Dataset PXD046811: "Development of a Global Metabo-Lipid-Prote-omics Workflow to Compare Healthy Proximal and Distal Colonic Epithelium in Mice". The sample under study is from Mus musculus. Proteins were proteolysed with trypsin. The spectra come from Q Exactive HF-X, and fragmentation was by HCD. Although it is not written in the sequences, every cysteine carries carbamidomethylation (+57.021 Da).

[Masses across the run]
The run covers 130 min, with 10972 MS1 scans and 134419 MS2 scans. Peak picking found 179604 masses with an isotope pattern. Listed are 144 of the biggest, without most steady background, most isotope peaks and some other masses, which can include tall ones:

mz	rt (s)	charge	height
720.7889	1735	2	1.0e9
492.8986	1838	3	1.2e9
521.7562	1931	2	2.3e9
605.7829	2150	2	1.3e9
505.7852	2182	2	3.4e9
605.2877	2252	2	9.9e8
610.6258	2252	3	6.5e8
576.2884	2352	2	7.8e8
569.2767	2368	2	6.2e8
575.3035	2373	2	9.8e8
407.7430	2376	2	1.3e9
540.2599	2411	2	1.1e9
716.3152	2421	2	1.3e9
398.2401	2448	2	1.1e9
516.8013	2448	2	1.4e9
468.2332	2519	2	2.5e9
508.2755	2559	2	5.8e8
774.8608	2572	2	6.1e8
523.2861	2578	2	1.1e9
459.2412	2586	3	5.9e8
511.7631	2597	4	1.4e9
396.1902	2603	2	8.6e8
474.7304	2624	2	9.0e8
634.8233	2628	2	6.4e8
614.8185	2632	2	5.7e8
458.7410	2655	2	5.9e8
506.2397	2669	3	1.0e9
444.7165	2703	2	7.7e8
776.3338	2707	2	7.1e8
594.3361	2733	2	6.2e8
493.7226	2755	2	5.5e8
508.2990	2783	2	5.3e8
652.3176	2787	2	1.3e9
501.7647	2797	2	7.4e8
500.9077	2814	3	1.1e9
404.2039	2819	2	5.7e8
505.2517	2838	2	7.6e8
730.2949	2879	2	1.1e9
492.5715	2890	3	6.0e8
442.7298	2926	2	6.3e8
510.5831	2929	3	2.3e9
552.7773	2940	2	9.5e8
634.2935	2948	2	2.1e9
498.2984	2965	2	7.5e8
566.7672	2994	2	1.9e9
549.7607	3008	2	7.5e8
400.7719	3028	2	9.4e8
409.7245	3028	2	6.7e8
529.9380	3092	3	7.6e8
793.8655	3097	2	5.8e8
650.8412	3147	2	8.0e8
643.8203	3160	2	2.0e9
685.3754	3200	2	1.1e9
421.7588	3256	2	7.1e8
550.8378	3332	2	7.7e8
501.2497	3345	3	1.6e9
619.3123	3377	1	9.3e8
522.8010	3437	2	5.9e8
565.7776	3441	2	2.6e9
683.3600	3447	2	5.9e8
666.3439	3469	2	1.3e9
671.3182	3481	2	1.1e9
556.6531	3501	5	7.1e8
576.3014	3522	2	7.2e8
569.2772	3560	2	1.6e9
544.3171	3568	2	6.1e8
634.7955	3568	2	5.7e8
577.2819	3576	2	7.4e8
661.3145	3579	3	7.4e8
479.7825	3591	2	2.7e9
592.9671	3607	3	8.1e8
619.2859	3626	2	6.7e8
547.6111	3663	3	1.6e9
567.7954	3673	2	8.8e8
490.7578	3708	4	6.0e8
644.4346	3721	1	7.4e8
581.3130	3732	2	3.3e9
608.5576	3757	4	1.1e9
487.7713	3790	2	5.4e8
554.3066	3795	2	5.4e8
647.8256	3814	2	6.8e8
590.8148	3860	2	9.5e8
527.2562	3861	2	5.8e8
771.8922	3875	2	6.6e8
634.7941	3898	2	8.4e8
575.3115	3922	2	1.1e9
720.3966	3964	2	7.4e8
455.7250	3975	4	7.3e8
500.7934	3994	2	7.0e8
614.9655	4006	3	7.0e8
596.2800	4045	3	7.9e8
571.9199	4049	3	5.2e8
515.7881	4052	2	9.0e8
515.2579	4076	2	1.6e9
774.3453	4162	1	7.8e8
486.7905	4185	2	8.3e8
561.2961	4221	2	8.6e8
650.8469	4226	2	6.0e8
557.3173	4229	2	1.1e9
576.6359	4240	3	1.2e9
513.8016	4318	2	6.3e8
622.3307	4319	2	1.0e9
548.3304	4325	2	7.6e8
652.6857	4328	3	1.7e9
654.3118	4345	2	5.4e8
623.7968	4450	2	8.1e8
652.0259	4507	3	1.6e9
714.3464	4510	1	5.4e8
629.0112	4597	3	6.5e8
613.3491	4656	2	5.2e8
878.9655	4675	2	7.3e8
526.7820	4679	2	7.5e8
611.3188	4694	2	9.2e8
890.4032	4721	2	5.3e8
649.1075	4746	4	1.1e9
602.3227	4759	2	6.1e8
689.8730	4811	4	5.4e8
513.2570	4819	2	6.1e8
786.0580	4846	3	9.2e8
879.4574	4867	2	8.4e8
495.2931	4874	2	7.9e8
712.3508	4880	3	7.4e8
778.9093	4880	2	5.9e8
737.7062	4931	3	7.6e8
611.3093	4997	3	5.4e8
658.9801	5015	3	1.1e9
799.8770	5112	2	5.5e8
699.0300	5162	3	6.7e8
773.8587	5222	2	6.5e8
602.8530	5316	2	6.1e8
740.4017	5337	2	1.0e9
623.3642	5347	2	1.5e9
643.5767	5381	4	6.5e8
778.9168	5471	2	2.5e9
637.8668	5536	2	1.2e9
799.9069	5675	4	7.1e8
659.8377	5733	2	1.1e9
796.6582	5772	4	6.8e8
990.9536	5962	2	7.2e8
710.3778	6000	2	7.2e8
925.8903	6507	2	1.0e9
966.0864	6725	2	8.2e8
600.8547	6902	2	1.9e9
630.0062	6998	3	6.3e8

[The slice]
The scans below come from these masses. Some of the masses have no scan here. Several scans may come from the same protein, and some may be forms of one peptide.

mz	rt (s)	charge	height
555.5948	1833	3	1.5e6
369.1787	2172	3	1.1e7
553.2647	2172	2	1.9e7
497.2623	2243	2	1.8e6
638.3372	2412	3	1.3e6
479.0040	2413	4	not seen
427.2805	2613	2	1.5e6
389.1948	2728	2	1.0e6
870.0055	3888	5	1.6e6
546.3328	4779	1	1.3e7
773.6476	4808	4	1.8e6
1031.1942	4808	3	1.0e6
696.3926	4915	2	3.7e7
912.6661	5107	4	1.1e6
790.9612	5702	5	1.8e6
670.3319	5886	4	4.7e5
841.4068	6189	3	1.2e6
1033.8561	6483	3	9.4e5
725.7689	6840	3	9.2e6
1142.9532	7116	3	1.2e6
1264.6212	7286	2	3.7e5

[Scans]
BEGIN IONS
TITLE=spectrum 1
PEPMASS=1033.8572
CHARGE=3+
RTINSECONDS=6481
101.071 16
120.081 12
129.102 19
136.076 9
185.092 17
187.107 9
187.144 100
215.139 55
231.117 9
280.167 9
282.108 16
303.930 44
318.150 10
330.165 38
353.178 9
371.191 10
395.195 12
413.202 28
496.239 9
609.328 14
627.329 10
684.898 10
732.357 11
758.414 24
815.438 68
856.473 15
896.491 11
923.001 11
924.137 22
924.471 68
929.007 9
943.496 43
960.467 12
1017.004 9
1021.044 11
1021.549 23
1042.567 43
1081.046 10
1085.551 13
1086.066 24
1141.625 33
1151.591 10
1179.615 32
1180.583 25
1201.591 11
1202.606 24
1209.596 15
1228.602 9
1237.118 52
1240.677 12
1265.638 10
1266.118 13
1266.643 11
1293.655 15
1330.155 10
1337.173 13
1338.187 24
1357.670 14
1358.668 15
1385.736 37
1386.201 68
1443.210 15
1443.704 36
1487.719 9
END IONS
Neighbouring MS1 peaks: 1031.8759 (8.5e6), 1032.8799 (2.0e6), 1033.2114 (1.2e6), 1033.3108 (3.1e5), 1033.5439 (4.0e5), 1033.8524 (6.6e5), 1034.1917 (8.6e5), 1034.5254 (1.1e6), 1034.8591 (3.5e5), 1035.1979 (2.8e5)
Top hit: TLDPSIDGMESLEDLDKVVVQGPSTGQLR
P(correct): 99%
Fragment ions: 758.414 -> y7 | 815.438 -> y8 +G | 943.496 -> y9 +Q | 1042.567 -> y10 +V | 1141.625 -> y11 +V | 1240.677 -> y12 +V | 684.898 -> y13(2+) +K | 856.473 -> y16(2+) +DLD | 1021.044 -> y19(2+) +SLE | 1085.551 -> y20(2+) +E | 1179.615 -> y22(2+) +GM | 1237.118 -> y23(2+) +D | 1293.655 -> y24(2+) +I | 1337.173 -> y25(2+) +S | 924.137 -> y26(3+) +P | 1443.210 -> y27(2+) +D | 215.139 -> b2 +TL | 330.165 -> b3 +D | 627.329 -> b6 +PSI | 371.191 -> y7-NH3(2+) | 1228.602 -> y23-NH3(2+) | 496.239 -> b5-H2O | 609.328 -> b6-H2O | 187.144 -> a2 | 185.092 -> internal PS | 413.202 -> internal LDPS | 101.071 -> immonium Q | 924.471 -> y26(3+) iso1 | 1021.549 -> y19(2+) iso1 | 1443.704 -> y27(2+) iso1

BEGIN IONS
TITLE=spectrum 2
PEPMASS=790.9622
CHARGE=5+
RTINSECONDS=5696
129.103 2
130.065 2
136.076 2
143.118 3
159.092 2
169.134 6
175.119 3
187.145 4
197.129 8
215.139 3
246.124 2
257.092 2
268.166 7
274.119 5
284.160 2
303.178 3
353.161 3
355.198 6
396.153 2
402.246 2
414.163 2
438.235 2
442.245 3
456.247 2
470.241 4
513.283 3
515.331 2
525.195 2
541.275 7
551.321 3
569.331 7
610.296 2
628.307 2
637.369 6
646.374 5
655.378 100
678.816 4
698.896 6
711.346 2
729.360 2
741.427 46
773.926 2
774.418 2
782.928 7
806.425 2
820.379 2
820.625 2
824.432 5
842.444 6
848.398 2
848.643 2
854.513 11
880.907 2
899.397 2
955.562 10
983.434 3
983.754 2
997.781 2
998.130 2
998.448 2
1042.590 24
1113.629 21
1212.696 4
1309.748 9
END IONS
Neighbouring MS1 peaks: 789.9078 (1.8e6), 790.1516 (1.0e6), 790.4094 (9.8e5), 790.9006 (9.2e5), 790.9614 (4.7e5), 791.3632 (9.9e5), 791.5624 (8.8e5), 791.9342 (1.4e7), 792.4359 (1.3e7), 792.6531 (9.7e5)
Top hit: ESNTELAEDCEIKHLGQSLDCNANVYMRPWENK
P(correct): 60%
Lower-ranked matches: none of these (40%)
Fragment ions: 997.781 -> b26(3+) | 129.103 -> y1-H2O | 414.163 -> b4-H2O | 136.076 -> immonium Y | 159.092 -> immonium W

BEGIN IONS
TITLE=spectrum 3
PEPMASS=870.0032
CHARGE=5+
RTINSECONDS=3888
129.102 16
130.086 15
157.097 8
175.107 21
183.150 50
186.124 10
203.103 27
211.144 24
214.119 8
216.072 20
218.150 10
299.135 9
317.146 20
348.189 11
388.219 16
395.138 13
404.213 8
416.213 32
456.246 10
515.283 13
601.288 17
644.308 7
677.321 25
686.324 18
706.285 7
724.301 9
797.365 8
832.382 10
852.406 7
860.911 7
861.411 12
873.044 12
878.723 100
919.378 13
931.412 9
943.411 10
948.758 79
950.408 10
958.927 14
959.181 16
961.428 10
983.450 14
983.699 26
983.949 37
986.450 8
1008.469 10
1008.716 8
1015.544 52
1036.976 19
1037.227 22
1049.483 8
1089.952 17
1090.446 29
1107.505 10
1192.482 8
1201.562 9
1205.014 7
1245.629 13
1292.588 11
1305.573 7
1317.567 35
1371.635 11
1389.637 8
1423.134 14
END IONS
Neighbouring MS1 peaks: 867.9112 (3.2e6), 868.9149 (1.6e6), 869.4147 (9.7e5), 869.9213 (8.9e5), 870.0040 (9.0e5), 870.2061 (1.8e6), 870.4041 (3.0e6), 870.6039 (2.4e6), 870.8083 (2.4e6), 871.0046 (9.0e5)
Top hit: TTNVVEENKDASTIPIPETKPEDVKDECNMENAENGEAK
P(correct): 90%
Fragment ions: 218.150 -> y2 +AK | 404.213 -> y4 +GE | 832.382 -> y8 | 961.428 -> y9 +E | 919.378 -> y16(2+) | 1089.952 -> y19(2+) +PED | 1317.567 -> y23(2+) | 878.723 -> y23(3+) | 948.758 -> y25(3+) +PI | 986.450 -> y26(3+) +I | 203.103 -> b2 +TT | 317.146 -> b3 +N | 416.213 -> b4 +V | 515.283 -> b5 +V | 1201.562 -> b11 | 601.288 -> b11(2+) | 1389.637 -> b13 +ST | 129.102 -> y1-H2O | 130.086 -> y1-NH3 | 943.411 -> y9-H2O | 299.135 -> b3-H2O | 1371.635 -> b13-H2O | 686.324 -> b13-H2O(2+) | 175.107 -> a2 | 388.219 -> a4 | 183.150 -> internal IP-CO | 186.124 -> internal NV-CO | 211.144 -> internal IP | 214.119 -> internal NV | 456.246 -> internal PETK | 1090.446 -> y19(2+) iso1

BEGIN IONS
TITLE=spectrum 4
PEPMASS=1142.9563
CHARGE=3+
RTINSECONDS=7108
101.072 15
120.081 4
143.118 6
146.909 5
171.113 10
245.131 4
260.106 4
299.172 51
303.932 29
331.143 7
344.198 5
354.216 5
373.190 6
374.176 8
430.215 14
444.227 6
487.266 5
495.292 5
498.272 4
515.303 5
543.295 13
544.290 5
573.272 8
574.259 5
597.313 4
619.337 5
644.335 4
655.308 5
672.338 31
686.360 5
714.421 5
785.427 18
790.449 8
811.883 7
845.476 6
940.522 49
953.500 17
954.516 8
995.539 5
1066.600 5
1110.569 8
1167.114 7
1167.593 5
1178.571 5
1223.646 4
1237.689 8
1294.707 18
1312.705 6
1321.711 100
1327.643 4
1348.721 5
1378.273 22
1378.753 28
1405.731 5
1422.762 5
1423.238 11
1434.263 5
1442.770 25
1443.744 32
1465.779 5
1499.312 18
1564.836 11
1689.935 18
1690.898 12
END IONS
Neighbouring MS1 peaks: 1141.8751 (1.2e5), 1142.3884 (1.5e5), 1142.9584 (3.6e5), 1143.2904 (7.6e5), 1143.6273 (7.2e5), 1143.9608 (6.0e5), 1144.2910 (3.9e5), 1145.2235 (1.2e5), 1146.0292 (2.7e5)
Top hit: VAQMLEIPVLLTEHYPQGLGPTVPELGAQGLR
P(correct): 90%
Fragment ions: 714.421 -> y7 | 940.522 -> y9 +PE | 1237.689 -> y12 +PTV | 619.337 -> y12(2+) | 1294.707 -> y13 +G | 1689.935 -> y17 | 845.476 -> y17(2+) | 995.539 -> y19(2+) +HY | 1110.569 -> y21(2+) +TE | 1167.114 -> y22(2+) +L | 1223.646 -> y23(2+) +L | 1321.711 -> y25(2+) +PV | 1378.273 -> y26(2+) +I | 1442.770 -> y27(2+) +E | 1499.312 -> y28(2+) +L | 1564.836 -> y29(2+) +M | 171.113 -> b2 +VA | 299.172 -> b3 +Q | 430.215 -> b4 +M | 543.295 -> b5 +L | 672.338 -> b6 +E | 785.427 -> b7 +I | 1312.705 -> y25-H2O(2+) | 1434.263 -> y27-NH3(2+) | 655.308 -> b6-NH3 | 1348.721 -> b25-NH3(2+) | 143.118 -> a2 | 515.303 -> a5 | 245.131 -> internal ML | 260.106 -> internal QM | 331.143 -> internal AQM | 373.190 -> internal QML | 374.176 -> internal MLE | 444.227 -> internal AQML | 101.072 -> immonium Q

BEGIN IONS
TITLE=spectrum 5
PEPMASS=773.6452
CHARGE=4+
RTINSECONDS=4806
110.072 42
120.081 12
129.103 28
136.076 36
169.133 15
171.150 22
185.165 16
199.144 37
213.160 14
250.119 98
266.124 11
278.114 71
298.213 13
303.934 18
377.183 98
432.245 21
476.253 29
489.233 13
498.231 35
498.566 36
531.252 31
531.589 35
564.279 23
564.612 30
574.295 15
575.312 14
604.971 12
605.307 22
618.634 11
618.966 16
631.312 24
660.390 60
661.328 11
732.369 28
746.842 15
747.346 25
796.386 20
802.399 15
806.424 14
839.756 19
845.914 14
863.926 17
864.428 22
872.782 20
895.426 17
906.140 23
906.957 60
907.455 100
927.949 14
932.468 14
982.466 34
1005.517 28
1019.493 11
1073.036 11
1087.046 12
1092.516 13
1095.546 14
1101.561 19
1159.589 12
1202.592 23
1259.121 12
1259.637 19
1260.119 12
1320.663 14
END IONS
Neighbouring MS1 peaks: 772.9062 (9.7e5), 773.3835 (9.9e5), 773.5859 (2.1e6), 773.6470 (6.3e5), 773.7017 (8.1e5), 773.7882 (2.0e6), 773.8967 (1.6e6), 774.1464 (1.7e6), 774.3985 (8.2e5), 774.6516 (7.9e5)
Top hit: NYVVVLSDGPALHPAHTPQISYTGPSASGR
P(correct): 99%
Fragment ions: 574.295 -> y6 | 631.312 -> y7 +G | 732.369 -> y8 +T | 895.426 -> y9 +Y | 982.466 -> y10 +S | 1095.546 -> y11 +I | 1320.663 -> y13 +PQ | 863.926 -> y17(2+) | 932.468 -> y18(2+) +H | 1073.036 -> y21(2+) +PAL | 1101.561 -> y22(2+) +G | 1202.592 -> y24(2+) +SD | 1259.121 -> y25(2+) +L | 839.756 -> y25(3+) | 872.782 -> y26(3+) +V | 278.114 -> b2 +NY | 377.183 -> b3 +V | 476.253 -> b4 +V | 575.312 -> b5 +V | 1259.637 -> b24(2+) | 250.119 -> a2 | 171.150 -> internal VV-CO | 185.165 -> internal VL-CO | 199.144 -> internal VV | 213.160 -> internal VL | 298.213 -> internal VVV | 110.072 -> immonium H | 136.076 -> immonium Y | 864.428 -> y17(2+) iso1

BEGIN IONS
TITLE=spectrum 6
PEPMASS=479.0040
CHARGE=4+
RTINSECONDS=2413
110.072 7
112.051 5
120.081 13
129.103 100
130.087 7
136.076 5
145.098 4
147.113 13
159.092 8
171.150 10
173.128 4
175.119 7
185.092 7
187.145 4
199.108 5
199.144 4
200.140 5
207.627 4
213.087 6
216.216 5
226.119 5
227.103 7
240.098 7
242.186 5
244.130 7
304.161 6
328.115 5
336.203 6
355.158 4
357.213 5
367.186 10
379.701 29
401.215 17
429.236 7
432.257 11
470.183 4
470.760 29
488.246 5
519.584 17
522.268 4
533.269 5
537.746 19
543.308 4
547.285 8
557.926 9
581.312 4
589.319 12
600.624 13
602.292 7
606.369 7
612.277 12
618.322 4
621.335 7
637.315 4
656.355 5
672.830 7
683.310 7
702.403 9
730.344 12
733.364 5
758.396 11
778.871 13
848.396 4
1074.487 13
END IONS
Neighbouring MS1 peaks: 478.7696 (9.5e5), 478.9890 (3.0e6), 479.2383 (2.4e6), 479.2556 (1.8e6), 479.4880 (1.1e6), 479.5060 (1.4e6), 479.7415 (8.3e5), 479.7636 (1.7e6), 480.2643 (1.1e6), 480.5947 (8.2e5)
Top hit: LTENRKPFVPENSPER
P(correct): 90%
Fragment ions: 175.119 -> y1 +R | 304.161 -> y2 +E | 401.215 -> y3 +P | 488.246 -> y4 +S | 602.292 -> y5 +N | 543.308 -> b9(2+) | 656.355 -> b11(2+) +PE | 187.145 -> a2 | 120.081 -> immonium F

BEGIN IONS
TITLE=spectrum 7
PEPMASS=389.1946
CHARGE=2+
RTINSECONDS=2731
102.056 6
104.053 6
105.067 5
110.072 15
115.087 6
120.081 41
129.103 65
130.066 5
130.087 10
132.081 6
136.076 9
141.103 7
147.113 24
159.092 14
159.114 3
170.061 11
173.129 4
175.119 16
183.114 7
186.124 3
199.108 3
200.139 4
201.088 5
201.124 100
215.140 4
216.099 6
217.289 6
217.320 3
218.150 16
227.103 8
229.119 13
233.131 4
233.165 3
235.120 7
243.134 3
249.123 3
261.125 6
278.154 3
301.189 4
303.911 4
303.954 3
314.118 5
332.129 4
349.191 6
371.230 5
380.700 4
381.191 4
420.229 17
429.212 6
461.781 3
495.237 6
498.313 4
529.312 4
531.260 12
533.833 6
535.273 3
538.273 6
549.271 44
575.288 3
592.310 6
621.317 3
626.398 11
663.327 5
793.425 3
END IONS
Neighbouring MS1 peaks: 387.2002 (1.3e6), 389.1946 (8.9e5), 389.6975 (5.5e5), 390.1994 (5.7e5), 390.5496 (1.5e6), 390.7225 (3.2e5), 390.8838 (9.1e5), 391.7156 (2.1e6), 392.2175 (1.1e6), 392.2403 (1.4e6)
Top hit: DLEAMAK
P(correct): 99%
Fragment ions: 147.113 -> y1 +K | 218.150 -> y2 +A | 349.191 -> y3 +M | 420.229 -> y4 +A | 549.271 -> y5 +E | 229.119 -> b2 +DL | 129.103 -> y1-H2O | 130.087 -> y1-NH3 | 200.139 -> y2-H2O | 531.260 -> y5-H2O | 201.124 -> a2 | 314.118 -> internal EAM-H2O | 332.129 -> internal EAM | 102.056 -> immonium E | 104.053 -> immonium M

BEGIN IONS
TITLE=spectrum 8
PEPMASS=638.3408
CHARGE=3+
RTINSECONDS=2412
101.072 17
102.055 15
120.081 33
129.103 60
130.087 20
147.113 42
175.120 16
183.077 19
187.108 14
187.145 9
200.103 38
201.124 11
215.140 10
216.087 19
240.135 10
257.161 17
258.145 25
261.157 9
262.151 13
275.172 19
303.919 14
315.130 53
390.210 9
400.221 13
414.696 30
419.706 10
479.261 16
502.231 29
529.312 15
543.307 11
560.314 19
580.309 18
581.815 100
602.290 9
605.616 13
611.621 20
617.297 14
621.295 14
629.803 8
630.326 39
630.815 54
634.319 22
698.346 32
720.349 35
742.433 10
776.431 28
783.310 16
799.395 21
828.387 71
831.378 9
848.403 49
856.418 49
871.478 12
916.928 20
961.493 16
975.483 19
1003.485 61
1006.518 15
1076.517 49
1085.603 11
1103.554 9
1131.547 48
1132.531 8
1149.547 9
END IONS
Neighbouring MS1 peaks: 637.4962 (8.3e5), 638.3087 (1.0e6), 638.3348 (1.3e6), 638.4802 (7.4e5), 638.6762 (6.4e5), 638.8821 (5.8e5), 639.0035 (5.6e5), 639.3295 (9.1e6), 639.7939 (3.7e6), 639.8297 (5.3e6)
Same neutral mass as scan 6, in a different charge state and at about the same time. Recurring here: scan 6's b9(2+), y1 and y5.
Top hit: LTENRKPFVPENSPER
P(correct): 90%
Fragment ions: 175.120 -> y1 +R | 602.290 -> y5 | 828.387 -> y7 +PE | 414.696 -> y7(2+) | 215.140 -> b2 +LT | 742.433 -> b6 | 1085.603 -> b9 +PFV | 543.307 -> b9(2+) | 187.145 -> a2 | 102.055 -> immonium E | 120.081 -> immonium F
Likely interfering peptide: AQDIQCGLQSR [z=2] - 200.103 -> b2 | 262.151 -> y2 | 315.130 -> b3 | 390.210 -> y3 | 560.314 -> y5 | 720.349 -> y6 | 848.403 -> y7 | 961.493 -> y8 | 1076.517 -> y9

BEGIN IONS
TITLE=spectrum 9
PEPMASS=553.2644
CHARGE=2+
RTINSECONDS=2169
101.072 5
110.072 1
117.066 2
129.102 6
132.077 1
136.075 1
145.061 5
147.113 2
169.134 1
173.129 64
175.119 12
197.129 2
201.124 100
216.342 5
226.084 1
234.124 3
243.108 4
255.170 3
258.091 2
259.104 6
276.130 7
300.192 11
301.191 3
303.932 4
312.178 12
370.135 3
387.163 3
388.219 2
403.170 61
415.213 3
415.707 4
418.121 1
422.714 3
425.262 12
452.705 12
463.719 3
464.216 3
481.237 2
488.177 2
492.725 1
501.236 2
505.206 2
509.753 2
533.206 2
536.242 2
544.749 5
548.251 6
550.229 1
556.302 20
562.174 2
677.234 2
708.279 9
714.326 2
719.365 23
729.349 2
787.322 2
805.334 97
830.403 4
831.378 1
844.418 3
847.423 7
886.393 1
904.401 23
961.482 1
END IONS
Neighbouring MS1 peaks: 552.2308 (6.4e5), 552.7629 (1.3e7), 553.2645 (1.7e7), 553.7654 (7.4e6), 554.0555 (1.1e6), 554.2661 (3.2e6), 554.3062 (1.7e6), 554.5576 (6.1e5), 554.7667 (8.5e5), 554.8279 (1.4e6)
Top hit: SGNQYMLHR
P(correct): 99%
Fragment ions: 175.119 -> y1 +R | 312.178 -> y2 +H | 425.262 -> y3 +L | 556.302 -> y4 +M | 719.365 -> y5 +Y | 847.423 -> y6 +Q | 481.237 -> y7(2+) +N | 509.753 -> y8(2+) +G | 145.061 -> b2 +SG | 259.104 -> b3 +N | 387.163 -> b4 +Q | 550.229 -> b5 +Y | 830.403 -> y6-NH3 | 415.707 -> y6-NH3(2+) | 501.236 -> y8-NH3(2+) | 370.135 -> b4-NH3 | 117.066 -> a2 | 544.749 -> parent-NH3(2+) | 101.072 -> immonium Q | 110.072 -> immonium H | 136.075 -> immonium Y

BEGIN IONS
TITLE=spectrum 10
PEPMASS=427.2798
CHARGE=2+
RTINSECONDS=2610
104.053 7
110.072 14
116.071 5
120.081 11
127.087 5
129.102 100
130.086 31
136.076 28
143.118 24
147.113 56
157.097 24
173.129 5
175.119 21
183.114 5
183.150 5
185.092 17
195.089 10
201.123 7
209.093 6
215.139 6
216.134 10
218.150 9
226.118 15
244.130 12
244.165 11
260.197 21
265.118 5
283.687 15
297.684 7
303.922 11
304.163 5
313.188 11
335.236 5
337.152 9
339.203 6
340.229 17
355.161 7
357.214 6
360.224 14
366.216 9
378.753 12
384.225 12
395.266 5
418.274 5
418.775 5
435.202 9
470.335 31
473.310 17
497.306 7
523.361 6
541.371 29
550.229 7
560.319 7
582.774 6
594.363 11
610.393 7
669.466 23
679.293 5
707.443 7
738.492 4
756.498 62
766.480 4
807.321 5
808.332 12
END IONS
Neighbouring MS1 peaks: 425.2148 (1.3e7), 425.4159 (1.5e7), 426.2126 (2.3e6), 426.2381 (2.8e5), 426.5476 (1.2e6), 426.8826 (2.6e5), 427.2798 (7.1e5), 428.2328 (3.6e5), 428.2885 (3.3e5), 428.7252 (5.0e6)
Top hit: PSKAPILK
P(correct): 99%
Fragment ions: 147.113 -> y1 +K | 260.197 -> y2 +L | 470.335 -> y4 +PI | 541.371 -> y5 +A | 669.466 -> y6 +K | 335.236 -> y6(2+) | 756.498 -> y7 +S | 378.753 -> y7(2+) | 185.092 -> b2 +PS | 313.188 -> b3 +K | 384.225 -> b4 +A | 594.363 -> b6 +PI | 297.684 -> b6(2+) | 707.443 -> b7 +L | 129.102 -> y1-H2O | 130.086 -> y1-NH3 | 738.492 -> y7-H2O | 366.216 -> b4-H2O | 157.097 -> a2 | 418.274 -> parent-H2O(2+) | 216.134 -> internal SK | 395.266 -> internal APIL | 418.775 -> parent-H2O(2+) iso1

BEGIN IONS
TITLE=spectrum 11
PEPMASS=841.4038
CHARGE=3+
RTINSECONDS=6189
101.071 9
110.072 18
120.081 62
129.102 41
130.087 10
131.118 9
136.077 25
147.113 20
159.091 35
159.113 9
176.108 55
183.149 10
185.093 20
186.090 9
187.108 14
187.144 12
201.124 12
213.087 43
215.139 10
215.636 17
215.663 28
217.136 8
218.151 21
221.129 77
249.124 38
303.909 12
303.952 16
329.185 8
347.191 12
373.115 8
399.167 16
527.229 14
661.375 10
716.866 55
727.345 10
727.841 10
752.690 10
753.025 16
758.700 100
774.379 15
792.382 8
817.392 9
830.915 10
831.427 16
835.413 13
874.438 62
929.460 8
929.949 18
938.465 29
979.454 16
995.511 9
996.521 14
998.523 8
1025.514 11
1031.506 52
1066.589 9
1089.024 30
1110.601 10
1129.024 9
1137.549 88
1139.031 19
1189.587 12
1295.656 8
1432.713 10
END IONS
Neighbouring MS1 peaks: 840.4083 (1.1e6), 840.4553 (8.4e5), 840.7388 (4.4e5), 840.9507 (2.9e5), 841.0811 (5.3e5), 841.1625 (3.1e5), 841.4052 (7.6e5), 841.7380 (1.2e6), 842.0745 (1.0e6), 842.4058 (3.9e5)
Top hit: FTPDWQSLDSRPLPSWFDEAK
P(correct): 99%
Fragment ions: 147.113 -> y1 +K | 218.151 -> y2 +A | 347.191 -> y3 +E | 979.454 -> y8 | 1189.587 -> y10 +PL | 1432.713 -> y12 +SR | 716.866 -> y12(2+) | 774.379 -> y13(2+) +D | 830.915 -> y14(2+) +L | 874.438 -> y15(2+) +S | 938.465 -> y16(2+) +Q | 1031.506 -> y17(2+) +W | 1089.024 -> y18(2+) +D | 1137.549 -> y19(2+) +P | 758.700 -> y19(3+) | 792.382 -> y20(3+) +T | 249.124 -> b2 +FT | 129.102 -> y1-H2O | 130.087 -> y1-NH3 | 201.124 -> y2-NH3 | 329.185 -> y3-H2O | 929.460 -> y16-H2O(2+) | 929.949 -> y16-NH3(2+) | 1129.024 -> y19-NH3(2+) | 221.129 -> a2 | 835.413 -> parent-H2O(3+) | 185.093 -> internal PS | 213.087 -> internal PD | 399.167 -> internal PDW | 527.229 -> internal PDWQ | 727.345 -> internal PDWQSL | 101.071 -> immonium Q | 120.081 -> immonium F | 159.091 -> immonium W

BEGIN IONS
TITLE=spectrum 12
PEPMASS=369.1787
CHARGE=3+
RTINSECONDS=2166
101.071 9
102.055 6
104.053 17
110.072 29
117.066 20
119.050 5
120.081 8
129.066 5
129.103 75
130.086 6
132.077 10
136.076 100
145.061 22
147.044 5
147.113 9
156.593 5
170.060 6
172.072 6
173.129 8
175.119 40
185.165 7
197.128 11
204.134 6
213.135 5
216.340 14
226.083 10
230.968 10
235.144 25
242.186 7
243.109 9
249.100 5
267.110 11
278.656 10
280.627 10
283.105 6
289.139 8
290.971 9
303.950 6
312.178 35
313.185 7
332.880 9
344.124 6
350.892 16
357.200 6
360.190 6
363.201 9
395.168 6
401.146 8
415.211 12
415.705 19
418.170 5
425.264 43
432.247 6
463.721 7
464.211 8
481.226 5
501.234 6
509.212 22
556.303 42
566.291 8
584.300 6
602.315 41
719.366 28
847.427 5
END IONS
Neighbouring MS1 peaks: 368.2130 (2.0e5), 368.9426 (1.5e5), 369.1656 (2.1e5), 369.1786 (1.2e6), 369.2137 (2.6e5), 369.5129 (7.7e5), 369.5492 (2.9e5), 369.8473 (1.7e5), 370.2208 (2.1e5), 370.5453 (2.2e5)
Same neutral mass as scan 9, at another charge and at about the same time. Shared peaks include scan 9's b2, y1, y2, y3, y4, y5 and y6.
Top hit: SGNQYMLHR
P(correct): 99%
Fragment ions: 175.119 -> y1 +R | 312.178 -> y2 +H | 156.593 -> y2(2+) | 425.264 -> y3 +L | 213.135 -> y3(2+) | 556.303 -> y4 +M | 278.656 -> y4(2+) | 719.366 -> y5 +Y | 360.190 -> y5(2+) | 847.427 -> y6 +Q | 145.061 -> b2 +SG | 415.705 -> y6-NH3(2+) | 501.234 -> y8-NH3(2+) | 117.066 -> a2 | 172.072 -> internal GN | 243.109 -> internal NQ | 101.071 -> immonium Q | 104.053 -> immonium M | 110.072 -> immonium H | 136.076 -> immonium Y

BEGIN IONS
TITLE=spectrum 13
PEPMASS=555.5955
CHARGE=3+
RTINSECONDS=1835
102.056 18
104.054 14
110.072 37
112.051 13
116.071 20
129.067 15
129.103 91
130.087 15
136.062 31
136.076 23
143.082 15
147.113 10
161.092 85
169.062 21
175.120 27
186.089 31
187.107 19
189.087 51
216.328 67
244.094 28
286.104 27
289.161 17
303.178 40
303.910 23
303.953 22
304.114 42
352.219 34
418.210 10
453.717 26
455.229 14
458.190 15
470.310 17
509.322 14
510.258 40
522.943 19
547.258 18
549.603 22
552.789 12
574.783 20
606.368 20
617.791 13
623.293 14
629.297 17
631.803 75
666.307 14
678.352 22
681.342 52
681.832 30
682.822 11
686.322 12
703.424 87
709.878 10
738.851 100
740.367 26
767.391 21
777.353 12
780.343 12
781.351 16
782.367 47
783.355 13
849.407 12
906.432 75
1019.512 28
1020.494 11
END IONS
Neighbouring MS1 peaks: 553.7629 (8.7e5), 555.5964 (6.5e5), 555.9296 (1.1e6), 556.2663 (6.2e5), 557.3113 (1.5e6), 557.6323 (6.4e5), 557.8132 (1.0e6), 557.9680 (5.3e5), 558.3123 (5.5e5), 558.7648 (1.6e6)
Top hit: TSDVNEIGSSKEENR
P(correct): 99%
Fragment ions: 175.120 -> y1 +R | 289.161 -> y2 +N | 418.210 -> y3 +E | 849.407 -> y7 | 906.432 -> y8 +G | 453.717 -> y8(2+) | 1019.512 -> y9 +I | 510.258 -> y9(2+) | 574.783 -> y10(2+) +E | 631.803 -> y11(2+) +N | 681.342 -> y12(2+) +V | 738.851 -> y13(2+) +D | 782.367 -> y14(2+) +S | 189.087 -> b2 +TS | 304.114 -> b3 +D | 623.293 -> y11-NH3(2+) | 286.104 -> b3-H2O | 161.092 -> a2 | 244.094 -> internal NE | 458.190 -> internal DVNE | 102.056 -> immonium E

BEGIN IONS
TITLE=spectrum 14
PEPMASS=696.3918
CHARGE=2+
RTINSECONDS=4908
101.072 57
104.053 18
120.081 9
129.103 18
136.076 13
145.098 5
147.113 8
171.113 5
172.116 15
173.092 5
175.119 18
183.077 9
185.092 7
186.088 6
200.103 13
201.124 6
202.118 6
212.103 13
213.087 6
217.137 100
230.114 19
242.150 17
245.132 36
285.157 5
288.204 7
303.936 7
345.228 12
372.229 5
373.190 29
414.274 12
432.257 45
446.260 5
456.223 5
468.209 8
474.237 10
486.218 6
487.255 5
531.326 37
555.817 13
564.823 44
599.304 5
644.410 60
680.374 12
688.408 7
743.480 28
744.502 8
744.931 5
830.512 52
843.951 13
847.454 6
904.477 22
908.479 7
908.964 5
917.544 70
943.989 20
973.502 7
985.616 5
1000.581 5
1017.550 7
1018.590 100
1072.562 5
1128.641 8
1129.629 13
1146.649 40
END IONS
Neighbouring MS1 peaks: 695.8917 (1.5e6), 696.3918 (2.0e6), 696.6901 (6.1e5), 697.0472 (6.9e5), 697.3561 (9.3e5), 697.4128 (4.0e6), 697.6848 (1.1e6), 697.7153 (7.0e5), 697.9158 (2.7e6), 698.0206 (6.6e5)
Top hit: MLQTSSVLVSGLR at M+1
P(correct): 90%
Lower-ranked matches: KFVGVVLCNSLR (5%)
The evidence is split between these peptides.
Fragment ions for the first candidate: 175.119 -> y1 +R | 288.204 -> y2 +L | 345.228 -> y3 +G | 432.257 -> y4 +S | 531.326 -> y5 +V | 644.410 -> y6 +L | 743.480 -> y7 +V | 830.512 -> y8 +S | 917.544 -> y9 +S | 1018.590 -> y10 +T | 1146.649 -> y11 +Q | 245.132 -> b2 +ML | 373.190 -> b3 +Q | 474.237 -> b4 +T | 1000.581 -> y10-H2O | 1128.641 -> y11-H2O | 1129.629 -> y11-NH3 | 564.823 -> y11-H2O(2+) | 217.137 -> a2 | 171.113 -> internal GL | 202.118 -> internal QT-CO | 212.103 -> internal QT-H2O | 230.114 -> internal QT | 242.150 -> internal LQ | 101.072 -> immonium Q | 104.053 -> immonium M
Likely interfering peptide: ELKESAPFAVIGSNTVVEAK [z=3] - 147.113 -> y1 | 446.260 -> y4 | 847.454 -> y8 | 904.477 -> y9 | 973.502 -> b9 | 1072.562 -> b10

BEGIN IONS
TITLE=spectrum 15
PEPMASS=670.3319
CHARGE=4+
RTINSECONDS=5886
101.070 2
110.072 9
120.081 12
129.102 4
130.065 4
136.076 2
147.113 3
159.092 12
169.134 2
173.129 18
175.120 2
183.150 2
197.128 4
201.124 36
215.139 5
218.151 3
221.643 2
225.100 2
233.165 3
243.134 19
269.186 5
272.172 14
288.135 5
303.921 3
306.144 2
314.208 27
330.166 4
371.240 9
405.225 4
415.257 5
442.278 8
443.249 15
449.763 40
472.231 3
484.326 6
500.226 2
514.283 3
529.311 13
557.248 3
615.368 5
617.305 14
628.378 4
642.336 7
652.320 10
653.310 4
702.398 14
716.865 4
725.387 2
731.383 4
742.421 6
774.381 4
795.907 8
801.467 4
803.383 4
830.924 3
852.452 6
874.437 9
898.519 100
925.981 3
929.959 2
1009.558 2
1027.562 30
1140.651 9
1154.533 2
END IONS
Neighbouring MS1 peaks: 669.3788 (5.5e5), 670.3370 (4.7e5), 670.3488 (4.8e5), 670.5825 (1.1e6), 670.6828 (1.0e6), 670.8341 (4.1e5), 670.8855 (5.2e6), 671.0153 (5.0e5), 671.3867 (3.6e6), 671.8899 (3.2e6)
Compared with scan 11, the neutral mass is about 156.11 Da heavier. Shared peaks include that scan's y1, y2, y12(2+), y13(2+), y14(2+) and y15(2+). Shifted by that mass: that scan's b2 to 405.225 (b3 here).
Top hit: RFTPDWQSLDSRPLPSWFDEAK
P(correct): 90%
Fragment ions: 147.113 -> y1 +K | 218.151 -> y2 +A | 716.865 -> y12(2+) | 774.381 -> y13(2+) +D | 830.924 -> y14(2+) +L | 874.437 -> y15(2+) +S | 405.225 -> b3 +RFT | 617.305 -> b5 +PD | 803.383 -> b6 +W | 129.102 -> y1-H2O | 201.124 -> y2-NH3 | 330.166 -> y3-NH3 | 929.959 -> y16-NH3(2+) | 101.070 -> immonium Q | 120.081 -> immonium F | 159.092 -> immonium W
Likely interfering peptide: SLIEPVSMIVPR [z=2] - 175.120 -> y1 | 272.172 -> y2 | 314.208 -> b3 | 371.240 -> y3 | 443.249 -> b4 | 484.326 -> y4 | 615.368 -> y5 | 702.398 -> y6 | 801.467 -> y7 | 898.519 -> y8 | 1027.562 -> y9 | 1140.651 -> y10

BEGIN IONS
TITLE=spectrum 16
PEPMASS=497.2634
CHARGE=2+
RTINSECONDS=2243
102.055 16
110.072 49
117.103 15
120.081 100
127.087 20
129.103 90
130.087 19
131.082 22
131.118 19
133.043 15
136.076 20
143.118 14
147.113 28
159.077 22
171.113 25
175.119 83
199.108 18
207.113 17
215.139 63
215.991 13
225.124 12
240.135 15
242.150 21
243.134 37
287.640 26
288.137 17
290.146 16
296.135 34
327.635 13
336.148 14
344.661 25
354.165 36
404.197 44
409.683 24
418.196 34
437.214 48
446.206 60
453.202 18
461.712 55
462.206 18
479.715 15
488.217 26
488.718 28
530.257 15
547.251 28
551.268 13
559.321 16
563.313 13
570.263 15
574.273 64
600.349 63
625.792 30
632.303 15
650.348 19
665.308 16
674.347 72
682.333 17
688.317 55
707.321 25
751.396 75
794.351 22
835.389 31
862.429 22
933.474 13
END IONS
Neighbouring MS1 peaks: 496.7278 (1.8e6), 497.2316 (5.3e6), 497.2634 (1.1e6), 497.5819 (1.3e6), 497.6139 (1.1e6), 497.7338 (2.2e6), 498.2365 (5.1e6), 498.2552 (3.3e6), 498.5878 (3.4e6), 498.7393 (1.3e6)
Top hit: LETSTSSLR
P(correct): 99%
Fragment ions: 175.119 -> y1 +R | 563.313 -> y5 | 650.348 -> y6 +S | 751.396 -> y7 +T | 243.134 -> b2 +LE | 862.429 -> y8-H2O | 225.124 -> b2-H2O | 688.317 -> b7-H2O | 215.139 -> a2 | 102.055 -> immonium E

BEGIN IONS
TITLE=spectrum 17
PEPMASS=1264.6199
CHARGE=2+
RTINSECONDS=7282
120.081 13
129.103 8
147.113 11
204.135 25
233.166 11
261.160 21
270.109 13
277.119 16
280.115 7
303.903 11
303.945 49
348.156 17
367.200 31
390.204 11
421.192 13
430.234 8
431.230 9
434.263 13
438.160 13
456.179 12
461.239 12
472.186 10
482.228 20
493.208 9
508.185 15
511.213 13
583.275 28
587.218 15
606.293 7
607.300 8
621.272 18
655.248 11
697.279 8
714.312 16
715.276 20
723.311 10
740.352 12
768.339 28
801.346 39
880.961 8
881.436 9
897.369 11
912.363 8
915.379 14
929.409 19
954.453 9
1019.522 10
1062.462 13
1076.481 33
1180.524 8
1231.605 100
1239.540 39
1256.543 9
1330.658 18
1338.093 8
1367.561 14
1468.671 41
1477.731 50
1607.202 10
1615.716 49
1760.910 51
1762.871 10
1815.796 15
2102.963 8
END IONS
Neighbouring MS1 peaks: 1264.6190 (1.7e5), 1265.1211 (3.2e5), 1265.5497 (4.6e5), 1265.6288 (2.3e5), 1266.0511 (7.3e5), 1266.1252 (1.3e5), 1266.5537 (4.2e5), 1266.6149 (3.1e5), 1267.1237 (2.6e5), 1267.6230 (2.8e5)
Top hit: IFEACFPSVFVPDVEEEVSSLK
P(correct): 99%
Fragment ions: 147.113 -> y1 +K | 434.263 -> y4 +SSL | 1019.522 -> y9 | 1231.605 -> y11 +PD | 1330.658 -> y12 +V | 1477.731 -> y13 +F | 1760.910 -> y16 +PSV | 880.961 -> y16(2+) | 261.160 -> b2 +IF | 390.204 -> b3 +E | 461.239 -> b4 +A | 621.272 -> b5 +C | 768.339 -> b6 +F | 129.103 -> y1-H2O | 607.300 -> y11-H2O(2+) | 233.166 -> a2 | 348.156 -> internal FEA | 431.230 -> internal FPSV | 508.185 -> internal FEAC | 120.081 -> immonium F

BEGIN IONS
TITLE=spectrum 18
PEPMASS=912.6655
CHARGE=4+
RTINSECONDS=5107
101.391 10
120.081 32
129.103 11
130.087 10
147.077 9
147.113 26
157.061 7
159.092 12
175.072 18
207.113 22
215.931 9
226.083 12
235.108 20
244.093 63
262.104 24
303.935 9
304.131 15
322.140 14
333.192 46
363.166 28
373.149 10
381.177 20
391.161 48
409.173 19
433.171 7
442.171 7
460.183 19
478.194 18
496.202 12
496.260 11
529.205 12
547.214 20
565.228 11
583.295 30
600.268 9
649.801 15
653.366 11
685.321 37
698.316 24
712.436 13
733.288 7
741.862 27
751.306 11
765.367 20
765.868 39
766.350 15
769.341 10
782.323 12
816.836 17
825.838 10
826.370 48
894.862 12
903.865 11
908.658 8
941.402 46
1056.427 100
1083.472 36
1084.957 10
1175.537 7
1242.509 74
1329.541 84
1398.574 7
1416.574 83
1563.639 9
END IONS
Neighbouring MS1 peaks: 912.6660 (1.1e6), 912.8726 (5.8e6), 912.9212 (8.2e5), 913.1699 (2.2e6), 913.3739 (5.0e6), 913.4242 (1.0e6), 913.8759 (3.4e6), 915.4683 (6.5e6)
Top hit: ERFPSLHGDCVALPNGDDGECRGNLFMDINNK
P(correct): 60%
Lower-ranked matches: none of these (40%)
Fragment ions: 147.113 -> y1 +K | 1083.472 -> y19(2+) | 1175.537 -> y21(2+) +AL | 600.268 -> b10(2+) | 649.801 -> b11(2+) +V | 685.321 -> b12(2+) +A | 741.862 -> b13(2+) +L | 129.103 -> y1-H2O | 130.087 -> y1-NH3 | 120.081 -> immonium F
Likely interfering peptide: SSSFSSWDDGADSYWK [z=2] - 175.072 -> b2 | 262.104 -> b3 | 333.192 -> y2 | 409.173 -> b4 | 496.202 -> b5 | 496.260 -> y3 | 698.316 -> y5 | 826.370 -> y7 | 941.402 -> y8 | 1056.427 -> y9 | 1242.509 -> y10 | 1329.541 -> y11 | 1416.574 -> y12 | 1563.639 -> y13

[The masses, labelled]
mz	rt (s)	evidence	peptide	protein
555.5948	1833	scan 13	TSDVNEIGSSKEENR	Aftph
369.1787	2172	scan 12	SGNQYMLHR	Kng1
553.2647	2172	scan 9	SGNQYMLHR	Kng1
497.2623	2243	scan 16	LETSTSSLR	Aftph
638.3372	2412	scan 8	LTENRKPFVPENSPER	Surf1
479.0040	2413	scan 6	LTENRKPFVPENSPER	Surf1
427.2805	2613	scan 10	PSKAPILK	Kng1
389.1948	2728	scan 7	DLEAMAK	Surf1
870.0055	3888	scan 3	TTNVVEENKDASTIPIPETKPEDVKDECNMENAENGEAK	Hmgn5
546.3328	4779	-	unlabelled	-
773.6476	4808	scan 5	NYVVVLSDGPALHPAHTPQISYTGPSASGR	Nck2
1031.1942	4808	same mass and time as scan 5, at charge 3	NYVVVLSDGPALHPAHTPQISYTGPSASGR	Nck2
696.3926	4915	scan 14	MLQTSSVLVSGLR at M+1	-
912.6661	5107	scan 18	ERFPSLHGDCVALPNGDDGECRGNLFMDINNK (uncertain)	Kng1, if the peptide is right
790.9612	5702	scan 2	ESNTELAEDCEIKHLGQSLDCNANVYMRPWENK (uncertain)	Kng1, if the peptide is right
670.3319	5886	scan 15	RFTPDWQSLDSRPLPSWFDEAK	Fuca1
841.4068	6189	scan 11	FTPDWQSLDSRPLPSWFDEAK	Fuca1
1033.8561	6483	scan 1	TLDPSIDGMESLEDLDKVVVQGPSTGQLR	Aftph
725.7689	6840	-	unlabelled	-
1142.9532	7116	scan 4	VAQMLEIPVLLTEHYPQGLGPTVPELGAQGLR	Isoc2b
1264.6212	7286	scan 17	IFEACFPSVFVPDVEEEVSSLK	Aftph

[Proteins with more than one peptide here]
- Scans 1, 13, 16 and 17: 4 peptides of Aftiphilin (Aftph, Q80WT5). These scans cover residues 120-148, 374-388, 651-672 and 855-863 of its 931 residues.
- Scans 6, 7 and 8: 2 peptides of Surfeit locus protein 1 (Surf1, P09925). These scans cover residues 215-230 and 237-243 of its 306 residues.
- Scans 9, 10 and 12: 2 peptides of Kininogen-1 (Kng1, O08677). These scans cover residues 50-58 and 129-136 of its 661 residues. Scans 2 and 18 may belong here too.
- Scans 11 and 15: 2 peptides of Tissue alpha-L-fucosidase (Fuca1, Q99LJ1). These scans cover residues 22-43 of its 452 residues.